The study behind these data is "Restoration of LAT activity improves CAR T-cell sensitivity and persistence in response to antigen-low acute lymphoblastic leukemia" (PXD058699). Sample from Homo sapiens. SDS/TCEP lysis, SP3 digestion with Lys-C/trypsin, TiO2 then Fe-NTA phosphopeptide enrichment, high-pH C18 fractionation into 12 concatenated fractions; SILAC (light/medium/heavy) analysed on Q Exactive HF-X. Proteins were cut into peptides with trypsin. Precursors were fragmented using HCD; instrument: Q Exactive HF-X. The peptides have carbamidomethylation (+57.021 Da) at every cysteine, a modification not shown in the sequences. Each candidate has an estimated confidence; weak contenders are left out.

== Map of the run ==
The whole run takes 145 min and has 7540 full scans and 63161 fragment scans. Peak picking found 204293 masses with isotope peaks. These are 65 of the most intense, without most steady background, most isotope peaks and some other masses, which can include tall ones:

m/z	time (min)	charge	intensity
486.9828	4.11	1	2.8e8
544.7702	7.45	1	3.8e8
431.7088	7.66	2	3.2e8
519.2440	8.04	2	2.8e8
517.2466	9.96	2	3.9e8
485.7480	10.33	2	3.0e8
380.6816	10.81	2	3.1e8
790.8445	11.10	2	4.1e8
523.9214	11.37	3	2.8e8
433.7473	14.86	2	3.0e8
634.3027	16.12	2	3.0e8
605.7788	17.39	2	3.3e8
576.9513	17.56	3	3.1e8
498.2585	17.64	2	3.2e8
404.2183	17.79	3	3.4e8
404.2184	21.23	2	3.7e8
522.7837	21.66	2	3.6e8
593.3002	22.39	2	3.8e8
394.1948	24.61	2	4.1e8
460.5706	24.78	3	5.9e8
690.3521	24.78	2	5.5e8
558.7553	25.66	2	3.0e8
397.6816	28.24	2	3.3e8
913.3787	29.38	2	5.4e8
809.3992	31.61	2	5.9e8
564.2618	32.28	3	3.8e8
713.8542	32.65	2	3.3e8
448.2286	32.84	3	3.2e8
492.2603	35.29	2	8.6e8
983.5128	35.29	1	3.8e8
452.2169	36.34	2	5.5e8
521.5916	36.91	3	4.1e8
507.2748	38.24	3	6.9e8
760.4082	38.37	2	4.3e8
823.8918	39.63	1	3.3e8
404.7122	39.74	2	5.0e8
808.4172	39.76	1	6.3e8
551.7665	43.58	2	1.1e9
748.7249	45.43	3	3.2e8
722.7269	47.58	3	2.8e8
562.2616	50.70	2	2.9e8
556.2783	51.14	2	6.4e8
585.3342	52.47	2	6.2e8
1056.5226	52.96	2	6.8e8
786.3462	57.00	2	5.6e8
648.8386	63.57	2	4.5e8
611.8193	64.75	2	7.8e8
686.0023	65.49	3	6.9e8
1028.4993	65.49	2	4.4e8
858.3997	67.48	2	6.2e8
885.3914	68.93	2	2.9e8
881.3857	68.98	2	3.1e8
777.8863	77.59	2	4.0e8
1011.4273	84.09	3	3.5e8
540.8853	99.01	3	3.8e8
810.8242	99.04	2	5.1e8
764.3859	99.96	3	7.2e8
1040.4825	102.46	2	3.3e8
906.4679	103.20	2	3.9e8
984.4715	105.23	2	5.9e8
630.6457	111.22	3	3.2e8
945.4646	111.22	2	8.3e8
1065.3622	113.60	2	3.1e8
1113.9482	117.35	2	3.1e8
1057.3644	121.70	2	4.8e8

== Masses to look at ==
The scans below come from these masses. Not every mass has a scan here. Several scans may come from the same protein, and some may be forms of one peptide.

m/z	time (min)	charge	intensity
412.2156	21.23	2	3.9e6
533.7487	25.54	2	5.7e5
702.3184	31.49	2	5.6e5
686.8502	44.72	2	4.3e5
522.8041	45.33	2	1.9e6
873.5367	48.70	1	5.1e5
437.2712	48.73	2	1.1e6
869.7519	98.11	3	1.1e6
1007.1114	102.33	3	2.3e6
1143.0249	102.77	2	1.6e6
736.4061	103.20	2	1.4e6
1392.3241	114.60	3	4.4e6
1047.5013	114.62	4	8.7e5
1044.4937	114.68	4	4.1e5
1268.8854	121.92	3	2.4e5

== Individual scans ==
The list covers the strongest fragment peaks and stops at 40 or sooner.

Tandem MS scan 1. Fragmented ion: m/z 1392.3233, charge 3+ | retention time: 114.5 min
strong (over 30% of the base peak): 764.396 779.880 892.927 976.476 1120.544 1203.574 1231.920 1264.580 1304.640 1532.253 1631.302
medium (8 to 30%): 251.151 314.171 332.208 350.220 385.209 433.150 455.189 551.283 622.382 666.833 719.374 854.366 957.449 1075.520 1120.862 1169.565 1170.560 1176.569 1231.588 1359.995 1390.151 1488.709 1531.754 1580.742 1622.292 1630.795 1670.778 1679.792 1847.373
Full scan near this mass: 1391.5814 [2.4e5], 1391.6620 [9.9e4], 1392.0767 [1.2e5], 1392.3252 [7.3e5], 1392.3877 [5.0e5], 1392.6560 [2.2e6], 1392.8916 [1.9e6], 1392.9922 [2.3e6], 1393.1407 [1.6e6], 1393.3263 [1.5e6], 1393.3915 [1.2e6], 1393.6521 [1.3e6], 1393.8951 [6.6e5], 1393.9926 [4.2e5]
Best match: LAEAPS[Phospho]PAPTPSPTPVEDLGPQTSTSPGRLS[Phospho]PDFAEELR
Estimated confidence: 50%
Not ruled out: LAEAPS[Phospho]PAPTPSPTPVEDLGPQTSTS[Phospho]PGRLSPDFAEELR, probability 25%; LAEAPS[Phospho]PAPTPSPTPVEDLGPQTS[Phospho]TSPGRLSPDFAEELR, probability 5%; none of these, probability 20%
The doubt is over which residue is modified.
From: a variant or close relative of Protein scribble homolog (SCRIB, Q14160), if the peptide is right
Explained peaks (first sequence):
976.476	y8
1631.302	y30 2+
1532.253	y29-H3PO4 2+ M+1
764.396	y6
1580.742	y29 2+
719.374	b8-H3PO4
1679.792	y31 2+
1531.754	y29-H3PO4 2+
1630.795	y31-H3PO4 2+
433.150	internal APS[Phospho]P
314.171	b3
1622.292	y30-H2O 2+
1488.709	y27 2+
1847.373	y34 2+
1169.565	y21 2+
385.209	b4
551.283	b6-H3PO4
1670.778	y31-H2O 2+
1075.520	y19-H2O 2+

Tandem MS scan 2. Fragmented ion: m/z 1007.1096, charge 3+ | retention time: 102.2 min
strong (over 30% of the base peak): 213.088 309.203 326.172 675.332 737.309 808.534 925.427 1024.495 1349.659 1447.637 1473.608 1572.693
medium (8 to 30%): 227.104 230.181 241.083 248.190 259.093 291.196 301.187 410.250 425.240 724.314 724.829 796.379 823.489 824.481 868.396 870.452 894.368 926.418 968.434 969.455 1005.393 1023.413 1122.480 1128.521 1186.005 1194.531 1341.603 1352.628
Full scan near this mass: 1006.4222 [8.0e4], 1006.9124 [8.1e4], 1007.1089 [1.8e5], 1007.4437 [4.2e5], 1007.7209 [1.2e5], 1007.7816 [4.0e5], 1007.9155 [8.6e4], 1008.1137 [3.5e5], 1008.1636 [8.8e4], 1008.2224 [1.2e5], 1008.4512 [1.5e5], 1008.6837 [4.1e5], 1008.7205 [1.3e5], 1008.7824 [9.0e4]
Best match: APK[Label:2H(4)]PEDIDEEDDDVPDLVENFDEAS[Phospho]K[Label:2H(4)]
Estimated confidence: 90%
Not ruled out: none found
From: Transcription factor BTF3 homolog 4 (BTF3L4, Q96K17)
Explained peaks:
1349.659	y12-H3PO4
1572.693	b14
675.332	y12-H3PO4 2+
925.427	y8-H3PO4
1447.637	y12
213.088	internal PD
326.172	internal PDL
737.309	b13 2+
1473.608	b13
1024.495	y9-H3PO4
724.314	y12 2+
796.379	y7-H3PO4
230.181	internal PK[Label:2H(4)]
1128.521	b10
870.452	b8
259.093	internal EE
425.240	internal VPDL
291.196	y3-H3PO4
894.368	y7
1005.393	y8-H2O
241.083	internal EE-H2O
1023.413	y8
1122.480	y9
227.104	internal PE

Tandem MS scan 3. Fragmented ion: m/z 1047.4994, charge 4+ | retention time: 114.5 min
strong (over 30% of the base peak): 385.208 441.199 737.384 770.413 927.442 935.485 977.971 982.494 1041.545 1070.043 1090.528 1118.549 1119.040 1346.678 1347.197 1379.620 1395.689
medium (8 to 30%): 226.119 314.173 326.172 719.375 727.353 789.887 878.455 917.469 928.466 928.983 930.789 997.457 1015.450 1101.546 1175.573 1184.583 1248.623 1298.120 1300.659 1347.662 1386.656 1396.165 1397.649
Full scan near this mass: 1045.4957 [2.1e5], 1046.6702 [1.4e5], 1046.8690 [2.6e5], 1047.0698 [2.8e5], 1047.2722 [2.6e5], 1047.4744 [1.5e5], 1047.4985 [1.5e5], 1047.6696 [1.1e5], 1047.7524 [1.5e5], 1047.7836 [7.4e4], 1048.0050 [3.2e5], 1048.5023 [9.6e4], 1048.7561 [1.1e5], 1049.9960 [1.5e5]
Best match: LAEAPSPAPTPS[Phospho]PTPVEDLGPQTSTSPGR[Label:13C(6)]LS[Phospho]PDFAEELR[Label:13C(6)]
Estimated confidence: 55%
Not ruled out: LAEAPS[Phospho]PAPTPSPTPVEDLGPQTSTSPGR[Label:13C(6)]LS[Phospho]PDFAEELR[Label:13C(6)], probability 10%; LAEAPSPAPTPSPT[Phospho]PVEDLGPQTSTSPGR[Label:13C(6)]LS[Phospho]PDFAEELR[Label:13C(6)], probability 10%; LAEAPSPAPT[Phospho]PSPTPVEDLGPQTSTSPGR[Label:13C(6)]LS[Phospho]PDFAEELR[Label:13C(6)], probability 5%; none of these, probability 20%
The doubt is over which residue is modified.
From: a variant or close relative of Protein scribble homolog (SCRIB, Q14160), if the peptide is right
Explained peaks (first sequence):
1119.040	y20 2+
1090.528	y19 2+
1070.043	y20-H3PO4 2+
982.494	y8
1041.545	y19-H3PO4 2+
977.971	y17 2+
441.199	internal PVED
935.485	b10
927.442	y16 2+
770.413	y6
1346.678	y25-H3PO4 2+
1395.689	y25 2+
1379.620	b14-H2O
385.208	b4
737.384	b8
1175.573	y21 2+
314.173	b3
789.887	y13 2+
727.353	y19 3+
917.469	b10-H2O
878.455	y16-H3PO4 2+
930.789	y25 3+
1101.546	b12-H3PO4
1397.649	b14
1386.656	y25-H2O 2+
928.983	y17-H3PO4 2+
326.172	internal PVE
1248.623	y23-H3PO4 2+
719.375	b8-H2O
226.119	internal PQ

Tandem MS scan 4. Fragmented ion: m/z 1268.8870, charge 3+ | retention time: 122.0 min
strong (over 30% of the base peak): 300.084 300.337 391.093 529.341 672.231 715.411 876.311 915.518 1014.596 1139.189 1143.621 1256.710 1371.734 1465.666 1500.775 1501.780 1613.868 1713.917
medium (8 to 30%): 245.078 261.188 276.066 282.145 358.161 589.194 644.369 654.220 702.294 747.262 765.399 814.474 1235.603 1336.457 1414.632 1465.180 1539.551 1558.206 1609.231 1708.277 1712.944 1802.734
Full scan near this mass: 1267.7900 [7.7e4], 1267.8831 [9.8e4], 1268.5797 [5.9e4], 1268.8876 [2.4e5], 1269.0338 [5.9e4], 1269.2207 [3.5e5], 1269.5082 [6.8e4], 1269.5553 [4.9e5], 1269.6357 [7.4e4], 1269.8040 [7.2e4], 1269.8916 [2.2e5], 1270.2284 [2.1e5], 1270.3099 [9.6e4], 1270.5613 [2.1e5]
Best match: DCDPTTGETDDEGYEDEYVLEDLEVTVADHIQK[Label:2H(4)]
Estimated confidence: 99%
Not ruled out: none found
From: Coatomer subunit gamma-1 (COPG1, Q9Y678)
Explained peaks:
915.518	y8
1613.868	y14
1143.621	y10
1014.596	y9
715.411	y6
391.093	b3
1371.734	y12
1256.710	y11
1501.780	y13 M+1
529.341	y4
1500.775	y13
876.311	b8
672.231	b6-H2O
276.066	b2
644.369	y5
589.194	b5
814.474	y7
1712.944	y15
1336.457	b12
1558.206	y27 2+
747.262	b7
245.078	internal DE
1414.632	y24 2+
261.188	y2-H2O
358.161	internal LED
1465.180	y25 2+

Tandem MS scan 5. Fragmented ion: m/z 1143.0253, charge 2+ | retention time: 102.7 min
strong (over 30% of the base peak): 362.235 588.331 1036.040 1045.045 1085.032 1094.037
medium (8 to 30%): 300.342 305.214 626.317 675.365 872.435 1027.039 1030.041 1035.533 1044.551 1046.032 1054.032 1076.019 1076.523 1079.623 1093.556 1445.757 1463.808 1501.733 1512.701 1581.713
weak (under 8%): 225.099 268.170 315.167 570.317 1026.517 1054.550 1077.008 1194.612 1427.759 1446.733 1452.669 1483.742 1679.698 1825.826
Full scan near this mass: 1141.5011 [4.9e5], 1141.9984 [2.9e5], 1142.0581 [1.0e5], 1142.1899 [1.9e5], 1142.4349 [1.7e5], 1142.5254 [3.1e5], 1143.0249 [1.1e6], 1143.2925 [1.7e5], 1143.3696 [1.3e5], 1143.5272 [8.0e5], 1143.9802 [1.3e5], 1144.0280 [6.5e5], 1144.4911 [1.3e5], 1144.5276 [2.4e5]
Best match: NSLES[Phospho]ISS[Phospho]IDR[Label:13C(6)]ELSPEGPGK[Label:2H(4)]
Estimated confidence: 55%
Not ruled out: NSLES[Phospho]IS[Phospho]SIDR[Label:13C(6)]ELSPEGPGK[Label:2H(4)], probability 20%; NSLESIS[Phospho]S[Phospho]IDR[Label:13C(6)]ELSPEGPGK[Label:2H(4)], probability 10%
The doubt is over which residue is modified.
From: Protein scribble homolog (SCRIB, Q14160)
Explained peaks (first sequence):
1094.037	prec-H3PO4 2+
588.331	y6
362.235	y4
675.365	y7
305.214	y3
1079.623	y10
626.317	b6-H3PO4
872.435	y16-H3PO4 2+
1512.701	b13-H3PO4
570.317	y6-H2O
315.167	b3
1679.698	b14-H2O
1077.008	y19-H2O 2+
1825.826	b16-H3PO4

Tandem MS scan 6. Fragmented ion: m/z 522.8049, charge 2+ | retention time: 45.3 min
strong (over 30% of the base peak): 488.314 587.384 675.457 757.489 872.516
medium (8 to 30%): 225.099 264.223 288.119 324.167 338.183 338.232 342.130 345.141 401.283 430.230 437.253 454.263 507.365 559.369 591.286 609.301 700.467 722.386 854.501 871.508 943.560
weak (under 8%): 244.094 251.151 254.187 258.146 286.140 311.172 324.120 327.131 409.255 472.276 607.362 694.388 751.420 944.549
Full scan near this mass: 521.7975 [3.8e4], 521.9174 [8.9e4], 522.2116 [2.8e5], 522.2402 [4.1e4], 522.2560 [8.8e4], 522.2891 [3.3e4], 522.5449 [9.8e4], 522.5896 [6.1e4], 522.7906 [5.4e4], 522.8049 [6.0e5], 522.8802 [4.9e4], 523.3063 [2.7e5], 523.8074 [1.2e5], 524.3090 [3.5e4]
Best match: TADGIVSHLK[Label:2H(4)]
Estimated confidence: 99%
Not ruled out: none found
From: Protein disulfide-isomerase A3 (PDIA3, P30101)
Explained peaks:
872.516	y8
587.384	y5
757.489	y7
488.314	y4
288.119	b3
401.283	y3
345.141	b4
943.560	y9
437.253	internal IVSH
324.167	internal VSH
700.467	y6
225.099	internal SH
264.223	y2
854.501	y8-H2O
338.183	internal SHL
251.151	internal HL
286.140	internal DGI
244.094	internal ADG
327.131	b4-H2O
472.276	y9 2+

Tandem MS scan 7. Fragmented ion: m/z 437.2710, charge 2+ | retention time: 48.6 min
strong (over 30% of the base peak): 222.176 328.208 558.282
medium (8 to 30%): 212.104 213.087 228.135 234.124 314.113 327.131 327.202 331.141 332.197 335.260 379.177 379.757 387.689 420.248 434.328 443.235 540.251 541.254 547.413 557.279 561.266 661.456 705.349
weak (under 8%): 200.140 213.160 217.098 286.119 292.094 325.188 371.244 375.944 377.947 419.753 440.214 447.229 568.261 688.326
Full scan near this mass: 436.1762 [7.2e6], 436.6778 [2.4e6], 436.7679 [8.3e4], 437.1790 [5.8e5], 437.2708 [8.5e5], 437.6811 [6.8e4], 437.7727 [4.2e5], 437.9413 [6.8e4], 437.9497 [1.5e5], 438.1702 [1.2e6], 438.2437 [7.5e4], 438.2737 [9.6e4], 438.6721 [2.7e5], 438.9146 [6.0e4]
Best match: DPNIVIAK[Label:2H(4)]
Estimated confidence: 99%
Not ruled out: none found
From: Protein disulfide-isomerase A3 (PDIA3, P30101)
Explained peaks:
222.176	y2
335.260	y3
434.328	y4
661.456	y6
379.757	y7 2+
327.202	internal NIV
547.413	y5
327.131	b3
213.087	b2
440.214	b4
325.188	internal PNI
371.244	y7-NH3 2+

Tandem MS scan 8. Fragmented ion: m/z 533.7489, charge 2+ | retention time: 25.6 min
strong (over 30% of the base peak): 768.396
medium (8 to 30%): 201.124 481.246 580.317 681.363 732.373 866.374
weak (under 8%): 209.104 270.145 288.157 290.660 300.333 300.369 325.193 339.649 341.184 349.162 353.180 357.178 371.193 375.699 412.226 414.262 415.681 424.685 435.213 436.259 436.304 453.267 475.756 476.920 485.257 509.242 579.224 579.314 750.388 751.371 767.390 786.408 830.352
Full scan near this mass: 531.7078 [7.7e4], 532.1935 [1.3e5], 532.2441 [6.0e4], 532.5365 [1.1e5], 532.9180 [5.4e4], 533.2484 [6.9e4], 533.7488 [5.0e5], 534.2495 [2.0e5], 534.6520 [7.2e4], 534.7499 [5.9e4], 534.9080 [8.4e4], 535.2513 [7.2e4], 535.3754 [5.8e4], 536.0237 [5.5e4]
Best match: SISTVS[Phospho]SGSR[Label:13C(6)]
Estimated confidence: 98%
Not ruled out: none found
From: Protein sprouty homolog 2 (SPRY2, O43597)
Explained peaks:
768.396	y8-H3PO4
201.124	b2
580.317	y6-H3PO4
481.246	y5-H3PO4
681.363	y7-H3PO4
866.374	y8
412.226	y4
579.224	y5
270.145	b3-H2O
325.193	y3
290.660	y6-H3PO4 2+
371.193	b4-H2O
288.157	b3
339.649	y6 2+
424.685	y8-H2O 2+
341.184	y7-H3PO4 2+

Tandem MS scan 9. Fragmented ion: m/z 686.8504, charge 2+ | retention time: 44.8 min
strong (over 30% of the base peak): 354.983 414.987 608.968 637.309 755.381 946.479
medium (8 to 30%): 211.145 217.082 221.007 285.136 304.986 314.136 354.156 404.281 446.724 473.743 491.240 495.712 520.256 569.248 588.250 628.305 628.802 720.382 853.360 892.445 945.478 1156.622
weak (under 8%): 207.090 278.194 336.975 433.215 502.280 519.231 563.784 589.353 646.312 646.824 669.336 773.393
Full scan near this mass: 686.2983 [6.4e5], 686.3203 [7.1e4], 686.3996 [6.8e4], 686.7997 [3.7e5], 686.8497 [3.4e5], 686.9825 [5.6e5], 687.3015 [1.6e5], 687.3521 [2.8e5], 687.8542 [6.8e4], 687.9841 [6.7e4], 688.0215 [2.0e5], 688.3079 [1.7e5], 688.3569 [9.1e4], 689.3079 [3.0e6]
Best match: SEPIPESNDGPVK[Label:2H(4)]
Estimated confidence: 80%
Not ruled out: none of these, probability 20%
From: Protein disulfide-isomerase A3 (PDIA3, P30101), if the peptide is right
Explained peaks:
946.479	y9
473.743	y9 2+
314.136	b3
217.082	b2
404.281	y4
720.382	y7
1156.622	y11
502.280	y5-NH3

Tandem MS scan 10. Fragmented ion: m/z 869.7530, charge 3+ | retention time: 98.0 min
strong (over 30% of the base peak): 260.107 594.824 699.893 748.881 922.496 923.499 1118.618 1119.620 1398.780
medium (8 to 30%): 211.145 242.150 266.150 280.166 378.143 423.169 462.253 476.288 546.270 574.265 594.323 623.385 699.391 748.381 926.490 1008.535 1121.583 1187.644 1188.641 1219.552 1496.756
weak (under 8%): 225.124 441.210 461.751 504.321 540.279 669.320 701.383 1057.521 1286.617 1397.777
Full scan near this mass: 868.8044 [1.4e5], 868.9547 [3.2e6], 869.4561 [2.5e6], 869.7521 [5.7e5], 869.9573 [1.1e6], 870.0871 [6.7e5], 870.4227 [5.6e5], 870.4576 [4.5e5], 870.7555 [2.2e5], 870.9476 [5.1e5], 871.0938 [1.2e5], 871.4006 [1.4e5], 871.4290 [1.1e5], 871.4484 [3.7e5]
Best match: MQYAPNTQVEILPQGHES[Phospho]PIFK
Estimated confidence: 60%
Not ruled out: none of these, probability 40%
From: Macrophage-capping protein (CAPG, P40121), if the peptide is right
Explained peaks:
260.107	b2
1121.583	y10-H3PO4
1219.552	y10
423.169	b3
1008.535	y18-H3PO4 2+
504.321	y4
1057.521	y18 2+

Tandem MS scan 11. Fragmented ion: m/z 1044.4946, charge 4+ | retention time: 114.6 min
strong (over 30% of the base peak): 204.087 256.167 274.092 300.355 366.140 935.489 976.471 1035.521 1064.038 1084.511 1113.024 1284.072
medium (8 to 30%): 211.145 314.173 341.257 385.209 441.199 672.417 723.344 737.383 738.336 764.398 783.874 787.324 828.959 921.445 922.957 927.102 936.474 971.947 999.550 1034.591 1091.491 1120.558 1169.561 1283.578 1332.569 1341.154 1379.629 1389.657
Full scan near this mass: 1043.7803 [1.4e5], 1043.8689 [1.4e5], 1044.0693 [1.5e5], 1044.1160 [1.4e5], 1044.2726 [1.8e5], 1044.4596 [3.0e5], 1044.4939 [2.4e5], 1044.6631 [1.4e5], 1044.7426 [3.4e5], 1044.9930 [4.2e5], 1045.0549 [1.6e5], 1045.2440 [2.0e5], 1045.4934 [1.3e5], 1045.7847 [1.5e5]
Best match: LAEAPSPAPTPS[Phospho]PTPVEDLGPQTSTSPGRLS[Phospho]PDFAEELR
Estimated confidence: 65%
Not ruled out: LAEAPSPAPTPSPT[Phospho]PVEDLGPQTSTSPGRLS[Phospho]PDFAEELR, probability 15%; LAEAPSPAPT[Phospho]PSPTPVEDLGPQTSTSPGRLS[Phospho]PDFAEELR, probability 5%; none of these, probability 15%
The doubt is over which residue is modified.
From: a variant or close relative of Protein scribble homolog (SCRIB, Q14160)
Explained peaks (first sequence):
976.471	y8
1113.024	y20 2+
1064.038	y20-H3PO4 2+
935.489	b10
1084.511	y19 2+
1035.521	y19-H3PO4 2+
441.199	internal PVED
737.383	b8
1379.629	b14-H2O
385.209	b4
1389.657	y25 2+
764.398	y6
723.344	y19 3+
314.173	b3
971.947	y17 2+
783.874	y13 2+
922.957	y17-H3PO4 2+
1169.561	y21 2+

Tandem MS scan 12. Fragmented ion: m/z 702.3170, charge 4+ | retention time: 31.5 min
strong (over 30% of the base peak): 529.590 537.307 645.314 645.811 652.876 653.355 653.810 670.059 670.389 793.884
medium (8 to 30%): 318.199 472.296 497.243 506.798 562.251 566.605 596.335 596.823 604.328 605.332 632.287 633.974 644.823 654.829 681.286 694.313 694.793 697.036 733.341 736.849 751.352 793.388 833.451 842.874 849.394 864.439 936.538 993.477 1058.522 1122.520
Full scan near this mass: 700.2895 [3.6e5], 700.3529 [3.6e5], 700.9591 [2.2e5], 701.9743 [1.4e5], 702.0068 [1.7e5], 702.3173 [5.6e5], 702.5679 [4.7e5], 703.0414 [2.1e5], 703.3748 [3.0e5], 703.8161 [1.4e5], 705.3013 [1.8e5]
Best match: AR[Label:13C(6)]PM[Oxidation]EGSLEEPQETS[Phospho]HSGSDK[Label:2H(4)]EHR[Label:13C(6)]
Estimated confidence: 20%
Not ruled out: AR[Label:13C(6)]PM[Oxidation]EGSLEEPQETSHSGS[Phospho]DK[Label:2H(4)]EHR[Label:13C(6)], probability 15%; AR[Label:13C(6)]PM[Oxidation]EGSLEEPQETSHS[Phospho]GSDK[Label:2H(4)]EHR[Label:13C(6)], probability 15%; AR[Label:13C(6)]PM[Oxidation]EGSLEEPQET[Phospho]SHSGSDK[Label:2H(4)]EHR[Label:13C(6)], probability 10%; none of these, probability 40%
The doubt is over which residue is modified.
From: Regulator of nonsense transcripts 3A (UPF3A, Q9H1J1), if the peptide is right
Explained peaks (first sequence):
793.884	y14-H3PO4 2+
864.439	b8
1122.520	b10
993.477	b9
842.874	y14 2+
751.352	b7
562.251	y14 3+
733.341	b7-H2O
318.199	y2
1058.522	b10-CH4SO
497.243	b9 2+

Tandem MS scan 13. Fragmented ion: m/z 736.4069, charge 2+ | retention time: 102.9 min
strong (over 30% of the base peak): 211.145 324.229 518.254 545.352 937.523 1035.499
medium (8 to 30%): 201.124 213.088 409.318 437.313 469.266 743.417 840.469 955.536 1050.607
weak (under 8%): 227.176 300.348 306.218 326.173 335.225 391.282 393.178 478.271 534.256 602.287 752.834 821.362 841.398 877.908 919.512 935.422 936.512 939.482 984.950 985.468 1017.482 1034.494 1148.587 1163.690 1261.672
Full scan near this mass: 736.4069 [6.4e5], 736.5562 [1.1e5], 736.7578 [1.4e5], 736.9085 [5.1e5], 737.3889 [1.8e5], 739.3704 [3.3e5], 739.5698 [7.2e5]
Best match: LPLLPPES[Phospho]PGPLR[Label:13C(6)]
Estimated confidence: 99%
Not ruled out: none found
From: Protein scribble homolog (SCRIB, Q14160)
Explained peaks:
937.523	y9-H3PO4
324.229	b3
1035.499	y9
211.145	b2
518.254	y9 2+
545.352	y5
409.318	a4
437.313	b4
469.266	y9-H3PO4 2+
743.417	y7-H3PO4
840.469	y8-H3PO4
1050.607	y10-H3PO4
1017.482	y9-H2O
306.218	b3-H2O
1163.690	y11-H3PO4
1261.672	y11
1148.587	y10
227.176	internal LL
841.398	y7

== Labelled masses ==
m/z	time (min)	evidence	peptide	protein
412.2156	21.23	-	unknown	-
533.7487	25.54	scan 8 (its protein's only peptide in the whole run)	SISTVS[Phospho]SGSR[Label:13C(6)]	SPRY2 (rests on one peptide)
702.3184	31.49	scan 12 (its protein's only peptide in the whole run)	AR[Label:13C(6)]PM[Oxidation]EGSLEEPQETS[Phospho]HSGSDK[Label:2H(4)]EHR[Label:13C(6)] (only a guess)	UPF3A, if the peptide is right (rests on one peptide)
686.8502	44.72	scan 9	SEPIPESNDGPVK[Label:2H(4)] (uncertain)	PDIA3, if the peptide is right
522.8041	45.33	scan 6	TADGIVSHLK[Label:2H(4)]	PDIA3
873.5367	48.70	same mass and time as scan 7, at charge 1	DPNIVIAK[Label:2H(4)]	PDIA3
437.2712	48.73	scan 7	DPNIVIAK[Label:2H(4)]	PDIA3
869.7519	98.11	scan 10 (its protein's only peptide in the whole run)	MQYAPNTQVEILPQGHES[Phospho]PIFK (uncertain)	CAPG, if the peptide is right (rests on one peptide)
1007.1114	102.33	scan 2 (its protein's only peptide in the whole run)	APK[Label:2H(4)]PEDIDEEDDDVPDLVENFDEAS[Phospho]K[Label:2H(4)]	BTF3L4 (rests on one peptide)
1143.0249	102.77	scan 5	NSLES[Phospho]ISS[Phospho]IDR[Label:13C(6)]ELSPEGPGK[Label:2H(4)] (site uncertain)	SCRIB
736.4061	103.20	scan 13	LPLLPPES[Phospho]PGPLR[Label:13C(6)]	SCRIB
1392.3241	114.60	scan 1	LAEAPS[Phospho]PAPTPSPTPVEDLGPQTSTSPGRLS[Phospho]PDFAEELR (uncertain)	a variant or close relative of SCRIB, if the peptide is right
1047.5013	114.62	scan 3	LAEAPSPAPTPS[Phospho]PTPVEDLGPQTSTSPGR[Label:13C(6)]LS[Phospho]PDFAEELR[Label:13C(6)] (uncertain)	a variant or close relative of SCRIB, if the peptide is right
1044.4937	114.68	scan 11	LAEAPSPAPTPS[Phospho]PTPVEDLGPQTSTSPGRLS[Phospho]PDFAEELR (site uncertain)	a variant or close relative of SCRIB
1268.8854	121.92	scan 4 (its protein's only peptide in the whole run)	DCDPTTGETDDEGYEDEYVLEDLEVTVADHIQK[Label:2H(4)]	COPG1 (rests on one peptide)

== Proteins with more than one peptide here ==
- Scans 5, 11 and 13: 3 peptides of Protein scribble homolog (SCRIB, Q14160) or of its close relatives. Scans 1 and 3 may belong here too.
- Scans 6 and 7: 2 peptides of Protein disulfide-isomerase A3 (PDIA3, P30101). These scans cover residues 120-129 and 426-433 of its 505 residues. Scan 9 may belong here too.